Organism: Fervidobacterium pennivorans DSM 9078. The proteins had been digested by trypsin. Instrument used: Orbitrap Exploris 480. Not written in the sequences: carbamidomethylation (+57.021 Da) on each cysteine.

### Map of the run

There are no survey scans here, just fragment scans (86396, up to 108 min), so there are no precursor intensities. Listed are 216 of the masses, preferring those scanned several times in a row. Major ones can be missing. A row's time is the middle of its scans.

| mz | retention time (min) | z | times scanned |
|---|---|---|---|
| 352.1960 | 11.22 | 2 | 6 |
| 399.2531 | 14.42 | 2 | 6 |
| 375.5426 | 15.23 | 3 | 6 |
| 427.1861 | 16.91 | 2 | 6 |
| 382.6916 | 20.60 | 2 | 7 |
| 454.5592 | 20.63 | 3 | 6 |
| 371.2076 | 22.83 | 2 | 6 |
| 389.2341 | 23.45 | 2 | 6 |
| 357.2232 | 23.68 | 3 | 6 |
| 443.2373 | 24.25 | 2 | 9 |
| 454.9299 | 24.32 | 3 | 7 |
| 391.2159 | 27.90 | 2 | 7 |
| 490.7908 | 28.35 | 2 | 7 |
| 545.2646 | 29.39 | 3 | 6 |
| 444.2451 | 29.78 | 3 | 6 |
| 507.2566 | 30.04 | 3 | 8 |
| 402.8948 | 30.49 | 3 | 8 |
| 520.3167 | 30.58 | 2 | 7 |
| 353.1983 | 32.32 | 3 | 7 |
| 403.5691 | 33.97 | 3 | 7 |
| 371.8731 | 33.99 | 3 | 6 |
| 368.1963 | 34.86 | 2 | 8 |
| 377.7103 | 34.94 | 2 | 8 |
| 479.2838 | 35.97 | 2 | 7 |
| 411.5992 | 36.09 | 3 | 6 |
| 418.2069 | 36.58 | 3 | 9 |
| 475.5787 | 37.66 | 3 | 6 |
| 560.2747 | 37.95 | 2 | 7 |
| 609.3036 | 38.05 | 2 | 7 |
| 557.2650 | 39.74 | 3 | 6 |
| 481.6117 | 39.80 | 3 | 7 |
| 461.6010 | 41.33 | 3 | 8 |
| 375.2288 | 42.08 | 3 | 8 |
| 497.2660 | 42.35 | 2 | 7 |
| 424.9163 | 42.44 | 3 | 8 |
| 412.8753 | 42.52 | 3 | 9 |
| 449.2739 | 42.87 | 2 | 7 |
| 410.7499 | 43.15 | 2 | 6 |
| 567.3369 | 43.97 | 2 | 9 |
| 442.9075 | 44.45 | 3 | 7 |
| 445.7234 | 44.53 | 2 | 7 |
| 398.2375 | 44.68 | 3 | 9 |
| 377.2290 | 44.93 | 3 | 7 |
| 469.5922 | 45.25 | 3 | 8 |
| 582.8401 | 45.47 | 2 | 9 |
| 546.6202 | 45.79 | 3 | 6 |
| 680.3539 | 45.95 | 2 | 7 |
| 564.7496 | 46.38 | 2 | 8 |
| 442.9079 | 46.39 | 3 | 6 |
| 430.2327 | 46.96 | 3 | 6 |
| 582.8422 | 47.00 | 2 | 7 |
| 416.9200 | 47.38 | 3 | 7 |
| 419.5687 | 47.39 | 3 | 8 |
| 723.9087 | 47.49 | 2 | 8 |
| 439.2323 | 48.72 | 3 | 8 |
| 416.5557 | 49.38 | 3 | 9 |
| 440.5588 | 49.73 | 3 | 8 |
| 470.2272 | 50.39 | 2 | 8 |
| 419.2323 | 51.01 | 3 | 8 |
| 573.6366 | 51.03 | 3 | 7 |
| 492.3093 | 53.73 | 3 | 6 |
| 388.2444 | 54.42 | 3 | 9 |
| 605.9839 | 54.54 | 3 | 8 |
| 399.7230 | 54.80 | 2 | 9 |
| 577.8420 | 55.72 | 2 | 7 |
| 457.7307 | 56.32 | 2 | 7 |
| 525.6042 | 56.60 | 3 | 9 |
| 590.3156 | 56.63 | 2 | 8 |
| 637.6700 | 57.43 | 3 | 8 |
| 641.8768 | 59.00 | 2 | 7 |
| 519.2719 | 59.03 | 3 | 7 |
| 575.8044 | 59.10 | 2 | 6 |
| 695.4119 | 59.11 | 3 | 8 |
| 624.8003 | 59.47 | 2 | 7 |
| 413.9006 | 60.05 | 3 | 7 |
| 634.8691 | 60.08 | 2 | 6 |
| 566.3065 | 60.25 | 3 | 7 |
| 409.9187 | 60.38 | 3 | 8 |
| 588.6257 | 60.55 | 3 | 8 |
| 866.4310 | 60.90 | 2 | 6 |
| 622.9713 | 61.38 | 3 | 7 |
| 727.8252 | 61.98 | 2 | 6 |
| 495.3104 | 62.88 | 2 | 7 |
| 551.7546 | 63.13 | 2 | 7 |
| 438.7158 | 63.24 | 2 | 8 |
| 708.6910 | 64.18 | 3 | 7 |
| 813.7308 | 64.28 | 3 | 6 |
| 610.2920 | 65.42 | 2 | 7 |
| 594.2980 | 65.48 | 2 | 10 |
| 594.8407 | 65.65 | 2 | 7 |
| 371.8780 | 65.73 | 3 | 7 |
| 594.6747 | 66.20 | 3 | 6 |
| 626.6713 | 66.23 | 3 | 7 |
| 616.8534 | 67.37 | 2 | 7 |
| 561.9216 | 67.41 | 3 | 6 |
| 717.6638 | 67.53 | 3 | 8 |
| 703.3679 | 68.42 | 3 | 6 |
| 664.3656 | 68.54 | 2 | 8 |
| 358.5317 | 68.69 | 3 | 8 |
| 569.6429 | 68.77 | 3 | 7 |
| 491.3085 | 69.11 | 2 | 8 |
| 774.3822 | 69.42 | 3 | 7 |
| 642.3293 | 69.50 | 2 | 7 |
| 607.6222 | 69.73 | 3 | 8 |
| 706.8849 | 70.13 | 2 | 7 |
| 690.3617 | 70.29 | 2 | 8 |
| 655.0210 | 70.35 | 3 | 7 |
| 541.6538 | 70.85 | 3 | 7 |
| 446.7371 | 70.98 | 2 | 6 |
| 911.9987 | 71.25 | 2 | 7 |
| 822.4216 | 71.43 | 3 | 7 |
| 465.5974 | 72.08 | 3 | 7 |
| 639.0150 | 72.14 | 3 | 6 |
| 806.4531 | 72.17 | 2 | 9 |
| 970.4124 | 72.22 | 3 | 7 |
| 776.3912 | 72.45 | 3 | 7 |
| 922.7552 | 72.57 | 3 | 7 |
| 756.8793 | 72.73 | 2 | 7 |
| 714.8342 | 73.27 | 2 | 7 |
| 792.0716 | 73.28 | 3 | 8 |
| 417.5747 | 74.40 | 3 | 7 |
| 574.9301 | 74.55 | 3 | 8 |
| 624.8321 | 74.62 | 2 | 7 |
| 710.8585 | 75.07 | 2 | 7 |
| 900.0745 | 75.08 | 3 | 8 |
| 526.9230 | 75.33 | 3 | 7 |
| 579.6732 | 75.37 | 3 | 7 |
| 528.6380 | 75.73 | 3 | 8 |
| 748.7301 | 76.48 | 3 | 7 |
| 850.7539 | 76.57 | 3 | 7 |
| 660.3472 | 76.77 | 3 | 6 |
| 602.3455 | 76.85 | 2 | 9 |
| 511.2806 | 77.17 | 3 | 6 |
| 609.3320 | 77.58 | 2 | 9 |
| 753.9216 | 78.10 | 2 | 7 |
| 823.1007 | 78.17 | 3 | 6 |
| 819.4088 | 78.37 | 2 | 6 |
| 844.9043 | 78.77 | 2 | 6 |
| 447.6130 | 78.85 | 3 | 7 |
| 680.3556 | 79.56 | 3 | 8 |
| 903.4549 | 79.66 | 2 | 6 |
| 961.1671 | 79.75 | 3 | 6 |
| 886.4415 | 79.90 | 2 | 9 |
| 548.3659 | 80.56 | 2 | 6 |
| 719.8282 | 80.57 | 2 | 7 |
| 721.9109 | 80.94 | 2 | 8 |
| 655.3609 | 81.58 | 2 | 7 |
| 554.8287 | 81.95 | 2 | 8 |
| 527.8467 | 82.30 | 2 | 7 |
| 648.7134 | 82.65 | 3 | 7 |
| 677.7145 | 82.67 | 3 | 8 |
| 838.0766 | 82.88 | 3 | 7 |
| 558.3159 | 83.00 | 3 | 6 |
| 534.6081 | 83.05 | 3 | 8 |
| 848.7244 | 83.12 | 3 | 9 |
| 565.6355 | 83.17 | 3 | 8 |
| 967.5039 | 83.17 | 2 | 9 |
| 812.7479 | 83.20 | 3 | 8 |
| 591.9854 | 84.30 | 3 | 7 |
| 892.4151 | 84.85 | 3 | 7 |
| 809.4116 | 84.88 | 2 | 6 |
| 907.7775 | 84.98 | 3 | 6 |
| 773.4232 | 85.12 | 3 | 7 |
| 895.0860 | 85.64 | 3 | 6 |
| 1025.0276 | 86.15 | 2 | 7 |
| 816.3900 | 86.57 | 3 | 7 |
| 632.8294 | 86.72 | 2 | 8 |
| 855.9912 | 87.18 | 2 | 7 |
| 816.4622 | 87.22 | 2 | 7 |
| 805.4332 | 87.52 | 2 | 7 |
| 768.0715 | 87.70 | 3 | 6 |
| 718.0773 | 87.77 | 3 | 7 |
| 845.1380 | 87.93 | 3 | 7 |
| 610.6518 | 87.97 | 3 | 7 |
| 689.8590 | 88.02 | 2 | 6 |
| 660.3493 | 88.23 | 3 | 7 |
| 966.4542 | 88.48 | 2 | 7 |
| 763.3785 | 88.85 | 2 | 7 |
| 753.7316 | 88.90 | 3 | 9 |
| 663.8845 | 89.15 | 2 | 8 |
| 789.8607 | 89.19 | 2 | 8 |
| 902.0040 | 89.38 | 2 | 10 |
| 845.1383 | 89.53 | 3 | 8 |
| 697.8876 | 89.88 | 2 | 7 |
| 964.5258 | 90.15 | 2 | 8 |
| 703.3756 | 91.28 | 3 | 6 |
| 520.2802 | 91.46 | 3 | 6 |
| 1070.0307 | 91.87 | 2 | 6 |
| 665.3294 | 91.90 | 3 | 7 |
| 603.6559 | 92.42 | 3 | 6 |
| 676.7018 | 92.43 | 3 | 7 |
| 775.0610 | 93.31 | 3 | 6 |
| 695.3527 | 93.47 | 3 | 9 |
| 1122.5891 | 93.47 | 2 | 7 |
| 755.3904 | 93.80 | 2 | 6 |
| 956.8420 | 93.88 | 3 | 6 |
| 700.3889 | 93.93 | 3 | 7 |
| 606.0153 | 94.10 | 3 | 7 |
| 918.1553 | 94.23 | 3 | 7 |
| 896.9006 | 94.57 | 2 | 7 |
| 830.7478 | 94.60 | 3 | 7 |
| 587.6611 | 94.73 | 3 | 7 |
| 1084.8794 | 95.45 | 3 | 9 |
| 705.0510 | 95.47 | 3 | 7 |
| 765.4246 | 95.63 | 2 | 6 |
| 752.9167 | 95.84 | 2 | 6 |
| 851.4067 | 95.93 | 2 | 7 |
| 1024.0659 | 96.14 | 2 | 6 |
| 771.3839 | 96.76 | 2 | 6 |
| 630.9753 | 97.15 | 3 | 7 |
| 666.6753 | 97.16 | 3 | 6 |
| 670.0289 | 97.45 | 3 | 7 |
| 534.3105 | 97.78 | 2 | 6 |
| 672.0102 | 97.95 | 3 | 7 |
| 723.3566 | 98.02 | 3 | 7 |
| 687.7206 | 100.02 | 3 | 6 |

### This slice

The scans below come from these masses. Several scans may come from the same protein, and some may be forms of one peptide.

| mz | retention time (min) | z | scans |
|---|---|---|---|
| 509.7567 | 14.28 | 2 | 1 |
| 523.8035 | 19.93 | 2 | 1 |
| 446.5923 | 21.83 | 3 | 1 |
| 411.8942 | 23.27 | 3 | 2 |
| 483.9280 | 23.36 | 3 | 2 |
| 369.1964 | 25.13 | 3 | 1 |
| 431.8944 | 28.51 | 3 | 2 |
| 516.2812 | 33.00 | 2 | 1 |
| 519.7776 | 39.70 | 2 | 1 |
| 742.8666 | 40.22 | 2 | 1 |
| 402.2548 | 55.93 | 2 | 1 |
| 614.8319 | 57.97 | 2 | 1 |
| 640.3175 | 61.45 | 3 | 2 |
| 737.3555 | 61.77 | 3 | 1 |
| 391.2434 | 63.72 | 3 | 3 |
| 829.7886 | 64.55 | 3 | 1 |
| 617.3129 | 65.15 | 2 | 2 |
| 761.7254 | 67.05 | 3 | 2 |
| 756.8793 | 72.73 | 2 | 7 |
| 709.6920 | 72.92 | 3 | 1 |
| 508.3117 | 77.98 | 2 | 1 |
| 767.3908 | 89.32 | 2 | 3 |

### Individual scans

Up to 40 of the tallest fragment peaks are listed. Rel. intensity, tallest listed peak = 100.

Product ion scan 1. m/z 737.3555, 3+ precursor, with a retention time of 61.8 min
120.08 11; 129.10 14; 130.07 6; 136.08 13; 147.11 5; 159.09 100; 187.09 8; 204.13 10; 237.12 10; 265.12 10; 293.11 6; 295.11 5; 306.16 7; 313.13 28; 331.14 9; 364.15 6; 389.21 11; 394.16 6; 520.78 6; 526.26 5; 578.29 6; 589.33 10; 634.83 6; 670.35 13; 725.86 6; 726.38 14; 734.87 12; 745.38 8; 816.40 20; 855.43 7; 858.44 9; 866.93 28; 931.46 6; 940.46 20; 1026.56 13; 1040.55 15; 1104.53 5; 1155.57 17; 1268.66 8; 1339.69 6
Labelled peaks: 147.11 is y1 +K, 204.13 is y2 +G, 389.21 is y4 +GQ, 589.33 is y6 +SL, 855.43 is y8 +EH, 1040.55 is y10 +GK, 520.78 is y10++, 1155.57 is y11 +D, 578.29 is y11++, 1268.66 is y12 +L, 634.83 is y12++, 1339.69 is y13 +A, 670.35 is y13++, 734.87 is y14++ +E, 816.40 is y15++ +Y, 866.93 is y16++ +T, 940.46 is y17++ +F, 331.14 is b3 +GSW, 129.10 is y1-H2O, 725.86 is y14-H2O++, 931.46 is y17-H2O++, 313.13 is b3-H2O, 237.12 is int. TY-CO, 265.12 is int. TY, 293.11 is int. YE, 364.15 is int. YEA, 120.08 is immonium F, 136.08 is immonium Y, 159.09 is immonium W
Leading candidate: GSWFTYEALDGKEHSLGQGK
Confidence: 99%
Protein: Protein RecA (recA, H9UDW4)

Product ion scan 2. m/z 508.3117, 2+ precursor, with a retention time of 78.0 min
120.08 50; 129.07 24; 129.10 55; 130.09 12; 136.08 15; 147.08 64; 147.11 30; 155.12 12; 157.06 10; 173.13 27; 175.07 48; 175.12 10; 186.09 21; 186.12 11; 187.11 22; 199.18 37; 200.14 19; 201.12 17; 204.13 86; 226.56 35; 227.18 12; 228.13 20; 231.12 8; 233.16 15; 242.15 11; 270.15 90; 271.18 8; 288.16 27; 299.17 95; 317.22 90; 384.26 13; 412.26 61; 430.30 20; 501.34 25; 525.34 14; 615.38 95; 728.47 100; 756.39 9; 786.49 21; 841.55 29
Labelled peaks: 147.11 is y1 +K, 204.13 is y2 +G, 317.22 is y3 +I, 430.30 is y4 +I, 501.34 is y5 +A, 615.38 is y6 +N, 728.47 is y7 +L, 841.55 is y8 +L, 175.07 is b2 +SS, 288.16 is b3 +L, 129.10 is y1-H2O, 130.09 is y1-NH3, 186.12 is y2-H2O, 187.11 is y2-NH3, 157.06 is b2-H2O, 270.15 is b3-H2O, 147.08 is a2, 173.13 is int. SL-CO, 186.09 is int. NA, 199.18 is int. LL-CO, 200.14 is int. LN-CO, 201.12 is int. SL, 227.18 is int. LL, 228.13 is int. LN, 299.17 is int. LNA, 412.26 is int. LLNA
Leading candidate: SSLLNAIIGK
Confidence: 75%
Competing matches: SSLLNALIGK [25%]
Protein: Probable GTP-binding protein EngB (engB, H9UA13)

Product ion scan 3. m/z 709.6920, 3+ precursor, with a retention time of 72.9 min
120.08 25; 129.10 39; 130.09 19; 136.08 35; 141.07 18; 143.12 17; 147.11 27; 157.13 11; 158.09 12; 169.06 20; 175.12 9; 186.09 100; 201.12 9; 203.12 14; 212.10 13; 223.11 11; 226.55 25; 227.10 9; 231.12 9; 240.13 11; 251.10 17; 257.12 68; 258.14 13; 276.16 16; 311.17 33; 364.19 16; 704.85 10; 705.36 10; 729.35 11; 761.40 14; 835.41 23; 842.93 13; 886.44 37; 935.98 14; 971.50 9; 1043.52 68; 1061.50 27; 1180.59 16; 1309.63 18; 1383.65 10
Labelled peaks: 147.11 is y1 +K, 276.16 is y2 +E, 1043.52 is y9, 1180.59 is y10 +H, 1309.63 is y11 +E, 704.85 is y12++ +V, 761.40 is y13++ +L, 842.93 is y14++ +Y, 886.44 is y15++ +S, 935.98 is y16++ +V, 971.50 is y17++ +A, 186.09 is b2 +AN, 257.12 is b3 +A, 129.10 is y1-H2O, 130.09 is y1-NH3, 258.14 is y2-H2O, 169.06 is b2-NH3, 158.09 is a2, 223.11 is int. SY-CO, 227.10 is int. PE, 251.10 is int. SY, 364.19 is int. SYL, 136.08 is immonium Y, 705.36 is y12++ isotope
Leading candidate: ANAVSYLVEHPEIADEIEK
Confidence: 99%
Protein: Protein RecA (recA, H9UDW4)

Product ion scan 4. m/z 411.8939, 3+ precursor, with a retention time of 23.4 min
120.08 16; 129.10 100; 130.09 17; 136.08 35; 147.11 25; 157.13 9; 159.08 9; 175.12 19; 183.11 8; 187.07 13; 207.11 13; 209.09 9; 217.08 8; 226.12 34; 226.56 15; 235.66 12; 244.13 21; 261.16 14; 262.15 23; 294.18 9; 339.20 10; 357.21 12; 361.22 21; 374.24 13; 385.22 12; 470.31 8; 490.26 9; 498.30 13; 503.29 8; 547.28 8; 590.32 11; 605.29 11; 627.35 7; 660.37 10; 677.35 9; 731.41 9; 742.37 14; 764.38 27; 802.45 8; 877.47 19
Labelled peaks: 147.11 is y1 +K, 261.16 is y2 +N, 374.24 is y3 +L, 503.29 is y4 +E, 590.32 is y5 +S, 677.35 is y6 +S, 764.38 is y7 +S, 877.47 is y8 +L, 357.21 is b3 +IDK, 129.10 is y1-H2O, 130.09 is y1-NH3, 244.13 is y2-NH3, 339.20 is b3-H2O, 627.35 is b6-NH3
Leading candidate: IDKLSSSELNK
Confidence: 99%
Protein: Probable GTP-binding protein EngB (engB, H9UA13)
Probable second peptide in the scan: IGEEAALEDRK (3+), giving 547.28 is y4, 660.37 is y5, 731.41 is y6, 802.45 is y7

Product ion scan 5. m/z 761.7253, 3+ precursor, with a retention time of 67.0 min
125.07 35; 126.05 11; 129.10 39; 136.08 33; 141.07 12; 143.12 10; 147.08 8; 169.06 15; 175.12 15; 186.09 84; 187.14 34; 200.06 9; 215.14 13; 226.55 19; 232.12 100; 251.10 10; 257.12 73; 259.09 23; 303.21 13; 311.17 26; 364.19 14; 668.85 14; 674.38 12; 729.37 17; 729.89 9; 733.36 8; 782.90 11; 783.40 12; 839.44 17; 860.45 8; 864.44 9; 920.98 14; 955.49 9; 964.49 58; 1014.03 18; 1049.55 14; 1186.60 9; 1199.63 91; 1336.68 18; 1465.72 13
Against scan 3, the neutral mass is about 156.10 Da heavier. Shared peaks include scan 3's b2 and b3. Shifted by that mass, divided by the ion's charge: that scan's y1 to 303.21 (y2 here), y9 to 1199.63 (y10 here), y10 to 1336.68 (y11 here), y11 to 1465.72 (y12 here), y12++ to 782.90 (y13++ here).
Labelled peaks: 175.12 is y1 +R, 303.21 is y2 +K, 674.38 is y5 +EIE, 860.45 is y7 +AD, 1199.63 is y10 +PEI, 1336.68 is y11 +H, 668.85 is y11++, 1465.72 is y12 +E, 782.90 is y13++ +V, 839.44 is y14++ +L, 920.98 is y15++ +Y, 964.49 is y16++ +S, 1014.03 is y17++ +V, 1049.55 is y18++ +A, 186.09 is b2 +AN, 257.12 is b3 +A, 955.49 is y16-H2O++, 169.06 is b2-NH3, 251.10 is int. SY, 364.19 is int. SYL, 136.08 is immonium Y, 783.40 is y13++ isotope
Leading candidate: ANAVSYLVEHPEIADEIEKR
Confidence: 99%
Protein: Protein RecA (recA, H9UDW4)

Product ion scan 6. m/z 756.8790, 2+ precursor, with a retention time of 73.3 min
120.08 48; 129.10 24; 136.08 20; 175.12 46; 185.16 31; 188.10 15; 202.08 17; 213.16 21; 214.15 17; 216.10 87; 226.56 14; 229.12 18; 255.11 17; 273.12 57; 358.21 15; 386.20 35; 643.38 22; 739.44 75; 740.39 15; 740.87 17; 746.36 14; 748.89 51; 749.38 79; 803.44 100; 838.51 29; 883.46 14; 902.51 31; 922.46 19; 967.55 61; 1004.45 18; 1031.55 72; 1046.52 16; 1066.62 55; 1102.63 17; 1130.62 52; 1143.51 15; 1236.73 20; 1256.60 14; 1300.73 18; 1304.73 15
Labelled peaks: nothing assigned
Leading candidate: none found

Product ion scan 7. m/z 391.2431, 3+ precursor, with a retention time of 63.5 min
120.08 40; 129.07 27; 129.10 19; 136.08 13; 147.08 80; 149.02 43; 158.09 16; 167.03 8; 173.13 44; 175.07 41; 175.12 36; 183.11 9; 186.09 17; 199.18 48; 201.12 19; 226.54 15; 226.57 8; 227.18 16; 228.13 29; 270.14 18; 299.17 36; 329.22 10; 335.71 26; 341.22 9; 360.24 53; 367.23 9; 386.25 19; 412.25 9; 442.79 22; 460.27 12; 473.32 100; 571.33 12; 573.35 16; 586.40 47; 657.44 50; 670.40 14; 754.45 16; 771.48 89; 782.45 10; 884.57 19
Labelled peaks: 175.12 is y1 +R, 360.24 is y3 +GK, 473.32 is y4 +I, 586.40 is y5 +I, 657.44 is y6 +A, 329.22 is y6++, 771.48 is y7 +N, 386.25 is y7++, 884.57 is y8 +L, 442.79 is y8++, 175.07 is b2 +SS, 158.09 is y1-NH3, 754.45 is y7-NH3, 270.14 is b3-H2O, 147.08 is a2, 173.13 is int. SL-CO, 183.11 is int. SL-H2O, 186.09 is int. NA, 199.18 is int. LL-CO, 201.12 is int. SL, 227.18 is int. LL, 228.13 is int. LN, 299.17 is int. LNA, 341.22 is int. LLN, 412.25 is int. LLNA
Leading candidate: SSLLNAIIGKR
Confidence: 75%
Competing matches: SSLLNALIGKR [25%]
Protein: Probable GTP-binding protein EngB (engB, H9UA13)

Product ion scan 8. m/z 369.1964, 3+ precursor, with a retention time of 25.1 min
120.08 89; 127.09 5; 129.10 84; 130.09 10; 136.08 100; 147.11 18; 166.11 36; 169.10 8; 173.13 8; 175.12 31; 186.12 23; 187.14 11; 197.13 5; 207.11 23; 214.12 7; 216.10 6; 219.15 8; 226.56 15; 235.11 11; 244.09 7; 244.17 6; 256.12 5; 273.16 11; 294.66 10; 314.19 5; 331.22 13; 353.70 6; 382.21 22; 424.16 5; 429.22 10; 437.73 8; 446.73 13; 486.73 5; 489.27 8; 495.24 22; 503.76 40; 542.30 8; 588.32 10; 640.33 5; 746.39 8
Labelled peaks: 175.12 is y1 +R, 331.22 is y2 +R, 166.11 is y2++, 353.70 is y5++ +FID, 382.21 is y6++ +G, 446.73 is y7++ +E, 503.76 is y8++ +N, 214.12 is b2 +VN, 314.19 is y2-NH3, 429.22 is y3-NH3, 542.30 is y4-NH3, 746.39 is y6-NH3, 437.73 is y7-H2O++, 495.24 is y8-NH3++, 186.12 is a2, 216.10 is int. NE-CO, 244.09 is int. NE, 120.08 is immonium F
Leading candidate: VNEGFIDRR
Confidence: 99%
Protein: Protein RecA (recA, H9UDW4)

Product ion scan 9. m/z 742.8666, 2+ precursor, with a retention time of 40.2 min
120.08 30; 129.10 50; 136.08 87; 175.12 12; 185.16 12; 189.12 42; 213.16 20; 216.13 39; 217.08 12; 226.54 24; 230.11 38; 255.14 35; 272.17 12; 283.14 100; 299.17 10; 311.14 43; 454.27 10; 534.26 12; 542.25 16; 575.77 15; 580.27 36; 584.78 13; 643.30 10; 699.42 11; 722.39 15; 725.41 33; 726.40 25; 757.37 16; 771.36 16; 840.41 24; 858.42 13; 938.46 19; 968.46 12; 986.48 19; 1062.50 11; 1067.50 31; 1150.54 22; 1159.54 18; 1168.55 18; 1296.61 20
Labelled peaks: 189.12 is y2 +VA, 311.14 is b2 +YF, 722.39 is b6, 938.46 is b8 +SE, 1067.50 is b9 +E, 534.26 is b9++, 1168.55 is b10 +T, 584.78 is b10++, 1296.61 is b11 +Q, 299.17 is y3-H2O, 1150.54 is b10-H2O, 575.77 is b10-H2O++, 283.14 is a2, 216.13 is int. SK, 217.08 is int. SE, 230.11 is int. TQ, 542.25 is int. PVSEE, 120.08 is immonium F, 136.08 is immonium Y
Leading candidate: YFSKPVSEETQVA
Confidence: 99%
Protein: Protein RecA (recA, H9UDW4)

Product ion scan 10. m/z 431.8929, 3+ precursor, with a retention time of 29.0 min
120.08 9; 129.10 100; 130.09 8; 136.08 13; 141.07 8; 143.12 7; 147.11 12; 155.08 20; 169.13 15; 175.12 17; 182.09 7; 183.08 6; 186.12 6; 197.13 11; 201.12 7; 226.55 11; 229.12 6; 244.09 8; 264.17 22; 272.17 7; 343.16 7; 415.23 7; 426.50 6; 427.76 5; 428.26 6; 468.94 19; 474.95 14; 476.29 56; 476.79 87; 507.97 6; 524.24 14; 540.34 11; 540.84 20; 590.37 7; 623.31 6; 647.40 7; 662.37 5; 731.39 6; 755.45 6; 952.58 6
Labelled peaks: 147.11 is y1 +K, 129.10 is y1-H2O, 130.09 is y1-NH3, 136.08 is immonium Y
Leading candidate: ADYALKNEELK
Confidence: 60%
Competing matches: KFHVENYEVK with an M+1 precursor [5%]; something else [35%]
Protein: Uncharacterized protein (Ferpe_0365, H9UAG2), if the peptide is right

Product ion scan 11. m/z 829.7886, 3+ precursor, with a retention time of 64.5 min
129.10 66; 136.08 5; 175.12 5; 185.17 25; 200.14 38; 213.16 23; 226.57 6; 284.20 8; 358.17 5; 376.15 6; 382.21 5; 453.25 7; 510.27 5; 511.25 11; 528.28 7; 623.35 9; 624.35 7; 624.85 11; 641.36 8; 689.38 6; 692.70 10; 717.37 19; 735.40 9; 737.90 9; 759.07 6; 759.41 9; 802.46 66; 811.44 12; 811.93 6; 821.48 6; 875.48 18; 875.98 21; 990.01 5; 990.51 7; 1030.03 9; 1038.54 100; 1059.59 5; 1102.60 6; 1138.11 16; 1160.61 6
Labelled peaks: 175.12 is y1 +R, 1038.54 is y9, 624.85 is y11++ +PL, 737.90 is y13++ +PE, 875.48 is y15++ +KF, 990.01 is y17++ +ND, 735.40 is y19+++ +KP, 1138.11 is y20++ +A, 759.07 is y20+++, 213.16 is b2 +VI, 284.20 is b3 +A, 1030.03 is y18-NH3++, 185.17 is a2, 200.14 is int. AK, 358.17 is int. NDK, 759.41 is y20+++ isotope, 875.98 is y15++ isotope, 990.51 is y17++ isotope
Leading candidate: VIAKPNDKFPEPLRGEFAFVGR
Confidence: 90%
Protein: Probable GTP-binding protein EngB (engB, H9UA13)

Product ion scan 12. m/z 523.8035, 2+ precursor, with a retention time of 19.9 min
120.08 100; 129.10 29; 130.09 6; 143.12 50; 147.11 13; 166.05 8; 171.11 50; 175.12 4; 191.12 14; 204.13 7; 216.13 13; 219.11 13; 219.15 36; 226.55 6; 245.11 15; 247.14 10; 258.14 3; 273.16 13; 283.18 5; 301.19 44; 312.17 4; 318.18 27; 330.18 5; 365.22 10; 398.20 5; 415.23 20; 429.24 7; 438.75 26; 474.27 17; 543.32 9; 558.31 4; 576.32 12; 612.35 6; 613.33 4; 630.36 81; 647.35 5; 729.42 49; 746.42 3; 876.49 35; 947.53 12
Labelled peaks: 147.11 is y1 +K, 204.13 is y2 +G, 301.19 is y3 +P, 415.23 is y4 +N, 543.32 is y5 +K, 630.36 is y6 +S, 729.42 is y7 +V, 365.22 is y7++, 876.49 is y8 +F, 438.75 is y8++, 947.53 is y9 +A, 474.27 is y9++, 171.11 is b2 +VA, 318.18 is b3 +F, 746.42 is b7, 129.10 is y1-H2O, 130.09 is y1-NH3, 283.18 is y3-H2O, 398.20 is y4-NH3, 612.35 is y6-H2O, 613.33 is y6-NH3, 143.12 is a2, 191.12 is int. AF-CO, 216.13 is int. SK, 219.11 is int. AF, 219.15 is int. FV-CO, 247.14 is int. FV, 312.17 is int. SKN-H2O, 330.18 is int. SKN, 429.24 is int. VSKN, 120.08 is immonium F
Leading candidate: VAFVSKNPGK
Confidence: 99%
Protein: Probable GTP-binding protein EngB (engB, H9UA13)

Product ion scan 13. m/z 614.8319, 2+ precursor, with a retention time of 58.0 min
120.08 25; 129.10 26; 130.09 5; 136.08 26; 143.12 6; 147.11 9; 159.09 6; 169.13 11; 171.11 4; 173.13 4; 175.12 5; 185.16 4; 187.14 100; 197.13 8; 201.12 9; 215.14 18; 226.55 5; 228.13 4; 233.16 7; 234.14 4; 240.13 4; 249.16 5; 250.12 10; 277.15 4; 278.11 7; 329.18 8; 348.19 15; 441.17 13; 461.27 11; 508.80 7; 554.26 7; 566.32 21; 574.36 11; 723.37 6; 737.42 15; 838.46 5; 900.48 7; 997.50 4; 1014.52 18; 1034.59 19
Labelled peaks: 147.11 is y1 +K, 234.14 is y2 +S, 348.19 is y3 +N, 461.27 is y4 +I, 574.36 is y5 +L, 737.42 is y6 +Y, 900.48 is y7 +Y, 1014.52 is y8 +N, 215.14 is b2 +TI, 329.18 is b3 +N, 129.10 is y1-H2O, 130.09 is y1-NH3, 997.50 is y8-NH3, 197.13 is b2-H2O, 187.14 is a2, 228.13 is int. IN, 249.16 is int. YL-CO, 250.12 is int. NY-CO, 277.15 is int. YL, 278.11 is int. NY, 441.17 is int. NYY, 554.26 is int. INYY, 136.08 is immonium Y
Leading candidate: TINYYLINSK
Confidence: 99%
Protein: Probable GTP-binding protein EngB (engB, H9UA13)

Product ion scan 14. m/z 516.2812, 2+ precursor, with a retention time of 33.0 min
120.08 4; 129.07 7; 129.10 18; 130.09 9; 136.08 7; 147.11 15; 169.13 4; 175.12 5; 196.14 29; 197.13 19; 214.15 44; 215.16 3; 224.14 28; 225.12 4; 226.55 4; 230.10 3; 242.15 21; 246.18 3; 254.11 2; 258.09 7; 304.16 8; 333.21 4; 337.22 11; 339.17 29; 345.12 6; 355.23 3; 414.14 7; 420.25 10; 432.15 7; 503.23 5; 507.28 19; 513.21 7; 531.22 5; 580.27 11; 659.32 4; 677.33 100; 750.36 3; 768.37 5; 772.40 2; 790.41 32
Labelled peaks: 147.11 is y1 +K, 246.18 is y2 +V, 333.21 is y3 +S, 420.25 is y4 +S, 580.27 is y5 +C, 677.33 is y6 +P, 339.17 is y6++, 790.41 is y7 +I, 242.15 is b2 +QI, 355.23 is b3 +I, 129.10 is y1-H2O, 130.09 is y1-NH3, 659.32 is y6-H2O, 772.40 is y7-H2O, 224.14 is b2-H2O, 337.22 is b3-H2O, 768.37 is b7-H2O, 214.15 is a2, 507.28 is precursor-H2O++, 230.10 is int. PC-CO, 258.09 is int. PC, 345.12 is int. PCS, 432.15 is int. PCSS, 531.22 is int. PCSSV
Leading candidate: QIIPCSSVK
Confidence: 99%
Protein: Probable GTP-binding protein EngB (engB, H9UA13)

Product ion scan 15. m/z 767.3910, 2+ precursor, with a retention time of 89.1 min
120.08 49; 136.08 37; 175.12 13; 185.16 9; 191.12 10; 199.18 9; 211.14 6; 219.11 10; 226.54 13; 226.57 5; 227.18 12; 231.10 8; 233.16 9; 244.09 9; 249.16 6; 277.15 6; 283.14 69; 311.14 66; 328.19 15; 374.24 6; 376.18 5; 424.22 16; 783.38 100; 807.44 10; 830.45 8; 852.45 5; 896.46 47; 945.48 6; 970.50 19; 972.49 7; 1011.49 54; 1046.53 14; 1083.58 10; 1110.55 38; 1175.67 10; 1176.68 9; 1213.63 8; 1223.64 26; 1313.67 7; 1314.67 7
Labelled peaks: 175.12 is y1 +R, 783.38 is y7, 896.46 is y8 +L, 1011.49 is y9 +D, 1110.55 is y10 +V, 1223.64 is y11 +L, 311.14 is b2 +FY, 424.22 is b3 +L, 830.45 is b7-H2O, 283.14 is a2, 211.14 is int. LP, 249.16 is int. YL-CO, 277.15 is int. YL, 328.19 is int. LVD, 120.08 is immonium F, 136.08 is immonium Y
Leading candidate: FYLVDLPGYGYAR
Confidence: 99%
Protein: Probable GTP-binding protein EngB (engB, H9UA13)
Probable second peptide in the scan: FATELYNYLIER (2+), giving 219.11 is b2, 807.44 is y6, 970.50 is y7, 1083.58 is y8, 1313.67 is y10

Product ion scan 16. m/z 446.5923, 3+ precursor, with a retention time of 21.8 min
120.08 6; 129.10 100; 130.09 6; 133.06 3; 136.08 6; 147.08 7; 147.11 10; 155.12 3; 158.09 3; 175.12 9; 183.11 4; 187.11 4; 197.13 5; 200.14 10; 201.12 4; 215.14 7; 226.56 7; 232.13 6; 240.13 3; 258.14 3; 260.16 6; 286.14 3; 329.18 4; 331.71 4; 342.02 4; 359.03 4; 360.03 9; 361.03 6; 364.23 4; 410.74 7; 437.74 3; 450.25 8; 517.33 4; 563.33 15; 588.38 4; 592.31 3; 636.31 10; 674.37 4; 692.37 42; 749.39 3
Labelled peaks: nothing assigned
Leading candidate: no reliable match

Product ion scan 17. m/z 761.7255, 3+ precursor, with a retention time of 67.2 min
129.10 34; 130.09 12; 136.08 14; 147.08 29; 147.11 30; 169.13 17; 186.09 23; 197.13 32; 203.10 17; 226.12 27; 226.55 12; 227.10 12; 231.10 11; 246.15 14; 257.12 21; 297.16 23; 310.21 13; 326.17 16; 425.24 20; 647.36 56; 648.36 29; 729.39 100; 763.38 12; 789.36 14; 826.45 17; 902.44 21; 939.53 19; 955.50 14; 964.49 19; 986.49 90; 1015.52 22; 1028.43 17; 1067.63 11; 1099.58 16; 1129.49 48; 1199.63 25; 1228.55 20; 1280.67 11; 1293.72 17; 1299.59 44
Same precursor as scan 5 and at about the same time. The peaks in common include that scan's b2, b3, y10 and y16++.
Labelled peaks: 1199.63 is y10, 964.49 is y16++, 186.09 is b2 +AN, 257.12 is b3 +A, 955.50 is y16-H2O++, 136.08 is immonium Y
Leading candidate: ANAVSYLVEHPEIADEIEKR
Confidence: 60%
Competing matches: something else [40%]
Protein: Protein RecA (recA, H9UDW4), if the peptide is right

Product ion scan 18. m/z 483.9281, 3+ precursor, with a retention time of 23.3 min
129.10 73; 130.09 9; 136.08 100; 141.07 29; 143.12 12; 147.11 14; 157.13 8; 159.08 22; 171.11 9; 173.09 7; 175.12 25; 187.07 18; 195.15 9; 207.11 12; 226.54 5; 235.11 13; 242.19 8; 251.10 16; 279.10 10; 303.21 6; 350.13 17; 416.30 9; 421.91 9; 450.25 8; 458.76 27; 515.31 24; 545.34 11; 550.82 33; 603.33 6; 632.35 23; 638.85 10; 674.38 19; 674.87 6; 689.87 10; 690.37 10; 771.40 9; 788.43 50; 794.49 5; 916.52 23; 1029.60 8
Labelled peaks: 175.12 is y1 +R, 303.21 is y2 +K, 416.30 is y3 +L, 545.34 is y4 +E, 788.43 is y6 +NE, 916.52 is y7 +K, 458.76 is y7++, 1029.60 is y8 +L, 515.31 is y8++, 550.82 is y9++ +A, 632.35 is y10++ +Y, 421.91 is y10+++, 689.87 is y11++ +D, 187.07 is b2 +AD, 350.13 is b3 +Y, 771.40 is y6-NH3, 450.25 is y7-NH3++, 159.08 is a2, 207.11 is int. YA-CO, 235.11 is int. YA, 242.19 is int. LK, 251.10 is int. DY-CO, 279.10 is int. DY, 136.08 is immonium Y, 690.37 is y11++ isotope
Leading candidate: ADYALKNEELKR
Confidence: 99%
Protein: Uncharacterized protein (Ferpe_0365, H9UAG2)

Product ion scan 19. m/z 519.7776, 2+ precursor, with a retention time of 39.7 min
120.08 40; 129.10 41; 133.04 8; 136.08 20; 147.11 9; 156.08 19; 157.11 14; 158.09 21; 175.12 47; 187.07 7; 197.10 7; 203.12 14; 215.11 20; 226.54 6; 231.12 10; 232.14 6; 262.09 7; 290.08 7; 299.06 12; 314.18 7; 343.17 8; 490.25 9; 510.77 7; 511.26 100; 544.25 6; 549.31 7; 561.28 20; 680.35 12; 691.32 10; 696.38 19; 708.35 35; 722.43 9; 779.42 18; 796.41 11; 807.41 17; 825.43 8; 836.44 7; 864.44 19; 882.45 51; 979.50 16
Labelled peaks: 175.12 is y1 +R, 232.14 is y2 +G, 549.31 is y5 +AFV, 696.38 is y6 +F, 825.43 is y7 +E, 882.45 is y8 +G, 343.17 is b3 +RGE, 561.28 is b5 +FA, 708.35 is b6 +F, 807.41 is b7 +V, 864.44 is b8 +G, 157.11 is y1-H2O, 158.09 is y1-NH3, 215.11 is y2-NH3, 314.18 is y3-NH3, 197.10 is b2-NH3, 544.25 is b5-NH3, 691.32 is b6-NH3, 680.35 is a6, 779.42 is a7, 836.44 is a8, 510.77 is precursor-H2O++, 511.26 is precursor-NH3++, 187.07 is int. GE, 120.08 is immonium F
Leading candidate: RGEFAFVGR
Confidence: 99%
Protein: Probable GTP-binding protein EngB (engB, H9UA13)

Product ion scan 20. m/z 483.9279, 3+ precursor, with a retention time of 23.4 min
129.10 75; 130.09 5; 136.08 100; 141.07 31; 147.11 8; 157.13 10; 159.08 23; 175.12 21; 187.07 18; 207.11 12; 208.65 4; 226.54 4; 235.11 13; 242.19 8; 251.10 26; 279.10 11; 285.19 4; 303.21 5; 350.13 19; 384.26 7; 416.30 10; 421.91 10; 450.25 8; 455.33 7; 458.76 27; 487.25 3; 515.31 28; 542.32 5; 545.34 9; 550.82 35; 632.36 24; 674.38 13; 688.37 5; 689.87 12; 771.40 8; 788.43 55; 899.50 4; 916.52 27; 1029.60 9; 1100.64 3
Same precursor as scan 18 and at about the same time. Shared peaks include scan 18's y7, y7++, y8, y8++, y9++, y10++, y10+++ and y11++.
Labelled peaks: 175.12 is y1 +R, 303.21 is y2 +K, 416.30 is y3 +L, 208.65 is y3++, 545.34 is y4 +E, 674.38 is y5 +E, 788.43 is y6 +N, 916.52 is y7 +K, 458.76 is y7++, 1029.60 is y8 +L, 515.31 is y8++, 1100.64 is y9 +A, 550.82 is y9++, 632.36 is y10++ +Y, 421.91 is y10+++, 689.87 is y11++ +D, 187.07 is b2 +AD, 350.13 is b3 +Y, 771.40 is y6-NH3, 899.50 is y7-NH3, 450.25 is y7-NH3++, 159.08 is a2, 207.11 is int. YA-CO, 235.11 is int. YA, 242.19 is int. LK, 251.10 is int. DY-CO, 279.10 is int. DY, 136.08 is immonium Y
Leading candidate: ADYALKNEELKR
Confidence: 99%
Protein: Uncharacterized protein (Ferpe_0365, H9UAG2)

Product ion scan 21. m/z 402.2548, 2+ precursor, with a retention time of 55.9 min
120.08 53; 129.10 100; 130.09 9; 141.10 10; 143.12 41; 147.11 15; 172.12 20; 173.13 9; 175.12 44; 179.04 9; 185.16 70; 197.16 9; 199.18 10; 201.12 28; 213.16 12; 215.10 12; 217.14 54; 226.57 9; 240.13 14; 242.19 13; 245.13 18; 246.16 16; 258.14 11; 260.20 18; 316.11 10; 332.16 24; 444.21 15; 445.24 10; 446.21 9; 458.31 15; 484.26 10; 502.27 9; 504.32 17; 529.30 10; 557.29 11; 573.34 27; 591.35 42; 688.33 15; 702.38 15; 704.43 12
Labelled peaks: 147.11 is y1 +K, 260.20 is y2 +L, 504.32 is y4 +PF, 591.35 is y5 +S, 704.43 is y6 +I, 213.16 is b2 +VI, 129.10 is y1-H2O, 130.09 is y1-NH3, 242.19 is y2-H2O, 573.34 is y5-H2O, 185.16 is a2, 332.16 is int. SPF, 120.08 is immonium F
Leading candidate: VISPFLK
Confidence: 99%
Protein: Uncharacterized protein (Ferpe_0380, H9UAH7)

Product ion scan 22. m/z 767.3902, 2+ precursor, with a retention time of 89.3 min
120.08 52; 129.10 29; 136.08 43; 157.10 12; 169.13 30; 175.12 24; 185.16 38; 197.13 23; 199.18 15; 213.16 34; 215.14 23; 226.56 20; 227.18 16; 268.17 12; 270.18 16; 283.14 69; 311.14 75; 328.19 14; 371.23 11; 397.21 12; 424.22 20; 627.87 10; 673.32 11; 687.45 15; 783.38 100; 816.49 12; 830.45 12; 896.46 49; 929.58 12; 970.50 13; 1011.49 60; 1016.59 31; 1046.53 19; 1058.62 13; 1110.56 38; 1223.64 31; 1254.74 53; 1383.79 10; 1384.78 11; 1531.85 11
The same precursor as scan 15 and at about the same time. Recurring here: that scan's b2, b3, y1, y7, y8, y9, y10 and y11.
Labelled peaks: 175.12 is y1 +R, 783.38 is y7, 896.46 is y8 +L, 1011.49 is y9 +D, 1110.56 is y10 +V, 1223.64 is y11 +L, 311.14 is b2 +FY, 424.22 is b3 +L, 283.14 is a2, 185.16 is int. LV-CO, 213.16 is int. LV, 268.17 is int. LPG, 328.19 is int. LVD, 120.08 is immonium F, 136.08 is immonium Y
Leading candidate: FYLVDLPGYGYAR
Confidence: 99%
Protein: Probable GTP-binding protein EngB (engB, H9UA13)

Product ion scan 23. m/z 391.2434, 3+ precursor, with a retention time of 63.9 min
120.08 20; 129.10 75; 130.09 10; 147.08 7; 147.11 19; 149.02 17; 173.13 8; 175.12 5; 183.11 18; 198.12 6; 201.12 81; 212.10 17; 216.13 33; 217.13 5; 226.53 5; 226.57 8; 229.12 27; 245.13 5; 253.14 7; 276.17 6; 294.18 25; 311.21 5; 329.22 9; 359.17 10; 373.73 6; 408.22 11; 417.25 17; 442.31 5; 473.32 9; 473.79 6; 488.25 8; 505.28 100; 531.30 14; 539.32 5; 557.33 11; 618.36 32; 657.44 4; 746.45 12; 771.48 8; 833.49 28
Labelled peaks: 175.12 is y1 +R, 473.32 is y4 +IGK, 657.44 is y6 +AI, 329.22 is y6++, 771.48 is y7 +N, 147.08 is a2
Leading candidate: SSLLNAIIGKR
Confidence: 70%
Competing matches: SSLLNALIGKR [20%]
Protein: Probable GTP-binding protein EngB (engB, H9UA13)
Probable second peptide in the scan: LDLSKIPNFK (3+), giving 147.11 is y1, 229.12 is b2, 294.18 is y2, 408.22 is y3, 505.28 is y4, 557.33 is b5, 618.36 is y5, 746.45 is y6, 833.49 is y7

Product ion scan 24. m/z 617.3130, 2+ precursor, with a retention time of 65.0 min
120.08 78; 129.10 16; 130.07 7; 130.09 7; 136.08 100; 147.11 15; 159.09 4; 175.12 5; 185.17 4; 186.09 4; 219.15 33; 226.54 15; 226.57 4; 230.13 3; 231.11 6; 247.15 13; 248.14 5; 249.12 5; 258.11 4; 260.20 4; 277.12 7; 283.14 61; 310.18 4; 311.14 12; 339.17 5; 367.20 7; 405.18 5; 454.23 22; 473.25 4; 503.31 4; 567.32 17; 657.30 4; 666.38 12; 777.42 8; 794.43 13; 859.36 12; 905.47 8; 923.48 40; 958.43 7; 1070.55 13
Labelled peaks: 147.11 is y1 +K, 310.18 is y2 +Y, 367.20 is y3 +G, 454.23 is y4 +S, 567.32 is y5 +L, 666.38 is y6 +V, 794.43 is y7 +Q, 923.48 is y8 +E, 1070.55 is y9 +F, 311.14 is b2 +YF, 129.10 is y1-H2O, 130.09 is y1-NH3, 777.42 is y7-NH3, 905.47 is y8-H2O, 283.14 is a2, 249.12 is int. FE-CO, 277.12 is int. FE, 405.18 is int. FEQ, 120.08 is immonium F, 136.08 is immonium Y
Leading candidate: YFEQVLSGYK
Confidence: 99%
Protein: Probable GTP-binding protein EngB (engB, H9UA13)

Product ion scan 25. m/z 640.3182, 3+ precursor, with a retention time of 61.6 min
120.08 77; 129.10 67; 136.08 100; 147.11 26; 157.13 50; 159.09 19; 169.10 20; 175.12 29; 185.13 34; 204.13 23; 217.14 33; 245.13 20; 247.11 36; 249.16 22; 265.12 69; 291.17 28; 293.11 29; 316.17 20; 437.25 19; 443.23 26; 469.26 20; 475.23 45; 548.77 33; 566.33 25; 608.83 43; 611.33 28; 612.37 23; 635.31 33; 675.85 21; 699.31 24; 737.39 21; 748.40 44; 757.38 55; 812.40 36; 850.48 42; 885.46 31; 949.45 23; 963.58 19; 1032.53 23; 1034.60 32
Labelled peaks: 147.11 is y1 +K, 204.13 is y2 +G, 291.17 is y3 +S, 611.33 is y11++, 675.85 is y12++ +E, 757.38 is y13++ +Y, 293.11 is b2 +EY, 129.10 is y1-H2O, 265.12 is a2, 120.08 is immonium F, 136.08 is immonium Y
Leading candidate: EYIYENGEKIEIFSGK
Confidence: 90%
Protein: Uncharacterized protein (Ferpe_0365, H9UAG2)

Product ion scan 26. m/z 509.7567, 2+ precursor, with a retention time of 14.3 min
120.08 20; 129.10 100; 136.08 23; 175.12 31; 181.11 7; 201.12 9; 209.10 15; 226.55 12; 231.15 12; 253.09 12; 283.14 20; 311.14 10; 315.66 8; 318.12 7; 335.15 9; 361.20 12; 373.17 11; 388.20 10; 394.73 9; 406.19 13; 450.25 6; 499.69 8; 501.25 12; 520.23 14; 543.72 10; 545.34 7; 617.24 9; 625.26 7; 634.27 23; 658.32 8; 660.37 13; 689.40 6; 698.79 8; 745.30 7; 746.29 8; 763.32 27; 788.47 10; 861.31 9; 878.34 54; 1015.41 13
Labelled peaks: 175.12 is y1 +R, 361.20 is y2 +W, 388.20 is y5++ +REE, 658.32 is b5, 501.25 is precursor-NH3++
Leading candidate: KDREEWR
Confidence: 90%
Protein: Probable GTP-binding protein EngB (engB, H9UA13)
Probable second peptide in the scan: KFYAHDENNACR (3+), giving 335.15 is y2, 406.19 is y3, 520.23 is y4, 634.27 is y5, 763.32 is y6, 878.34 is y7, 1015.41 is y8

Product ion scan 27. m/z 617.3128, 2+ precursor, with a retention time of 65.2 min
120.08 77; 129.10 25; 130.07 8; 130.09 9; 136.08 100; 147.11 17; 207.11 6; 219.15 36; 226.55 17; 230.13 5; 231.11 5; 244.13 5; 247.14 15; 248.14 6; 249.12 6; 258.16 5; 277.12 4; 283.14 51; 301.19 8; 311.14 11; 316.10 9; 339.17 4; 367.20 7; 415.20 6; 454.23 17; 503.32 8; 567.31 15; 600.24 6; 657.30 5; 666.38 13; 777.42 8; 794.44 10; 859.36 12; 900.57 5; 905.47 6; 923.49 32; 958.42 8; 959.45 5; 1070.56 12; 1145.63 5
Same precursor as scan 24 and at about the same time. The peaks in common include that scan's y1, y3, y4, y5, y6, y7, y8 and y9.
Labelled peaks: 147.11 is y1 +K, 367.20 is y3 +GY, 454.23 is y4 +S, 567.31 is y5 +L, 666.38 is y6 +V, 794.44 is y7 +Q, 923.49 is y8 +E, 1070.56 is y9 +F, 311.14 is b2 +YF, 129.10 is y1-H2O, 130.09 is y1-NH3, 777.42 is y7-NH3, 905.47 is y8-H2O, 283.14 is a2, 249.12 is int. FE-CO, 277.12 is int. FE, 120.08 is immonium F, 136.08 is immonium Y
Leading candidate: YFEQVLSGYK
Confidence: 99%
Protein: Probable GTP-binding protein EngB (engB, H9UA13)

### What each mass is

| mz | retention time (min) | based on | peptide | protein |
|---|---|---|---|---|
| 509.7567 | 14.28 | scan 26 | KDREEWR | engB |
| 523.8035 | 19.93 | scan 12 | VAFVSKNPGK | engB |
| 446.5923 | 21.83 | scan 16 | unlabelled | - |
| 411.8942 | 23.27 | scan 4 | IDKLSSSELNK | engB |
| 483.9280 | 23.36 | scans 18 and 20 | ADYALKNEELKR | Uncharacterized protein (H9UAG2) |
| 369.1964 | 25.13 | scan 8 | VNEGFIDRR | recA |
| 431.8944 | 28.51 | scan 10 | ADYALKNEELK (uncertain) | Uncharacterized protein (H9UAG2), if the peptide is right |
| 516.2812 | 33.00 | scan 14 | QIIPCSSVK | engB |
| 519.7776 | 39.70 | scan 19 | RGEFAFVGR | engB |
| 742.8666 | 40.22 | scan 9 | YFSKPVSEETQVA | recA |
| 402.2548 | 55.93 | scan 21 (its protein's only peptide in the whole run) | VISPFLK | Uncharacterized protein (H9UAH7) (rests on one peptide) |
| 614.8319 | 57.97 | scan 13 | TINYYLINSK | engB |
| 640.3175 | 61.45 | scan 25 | EYIYENGEKIEIFSGK | Uncharacterized protein (H9UAG2) |
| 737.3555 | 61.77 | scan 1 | GSWFTYEALDGKEHSLGQGK | recA |
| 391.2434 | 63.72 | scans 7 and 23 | SSLLNAIIGKR (I or L uncertain) | engB |
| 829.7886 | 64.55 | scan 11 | VIAKPNDKFPEPLRGEFAFVGR | engB |
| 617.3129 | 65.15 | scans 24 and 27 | YFEQVLSGYK | engB |
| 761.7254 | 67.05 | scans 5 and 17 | ANAVSYLVEHPEIADEIEKR | recA |
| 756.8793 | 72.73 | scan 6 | unlabelled | - |
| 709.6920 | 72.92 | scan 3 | ANAVSYLVEHPEIADEIEK | recA |
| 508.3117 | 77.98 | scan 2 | SSLLNAIIGK (I or L uncertain) | engB |
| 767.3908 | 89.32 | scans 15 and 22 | FYLVDLPGYGYAR | engB |

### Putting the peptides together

- Scans 1, 3, 5, 8 and 9: 5 peptides of Protein RecA (recA, H9UDW4). These scans cover residues 280-328 and 333-345 of its 356 residues. Scan 17 may belong here too.
- Scans 2, 4, 7, 11, 12, 13, 14, 15, 19, 22, 23, 24, 26 and 27: 11 peptides of Probable GTP-binding protein EngB (engB, H9UA13). These scans cover residues 14-35, 41-61, 64-86, 90-96, 148-158, 162-171 and 174-182 of its 200 residues.
- Scans 18, 20 and 25: 2 peptides of Uncharacterized protein (Ferpe_0365, H9UAG2). These scans cover residues 16-27 and 73-88 of its 135 residues. Scan 10 may belong here too.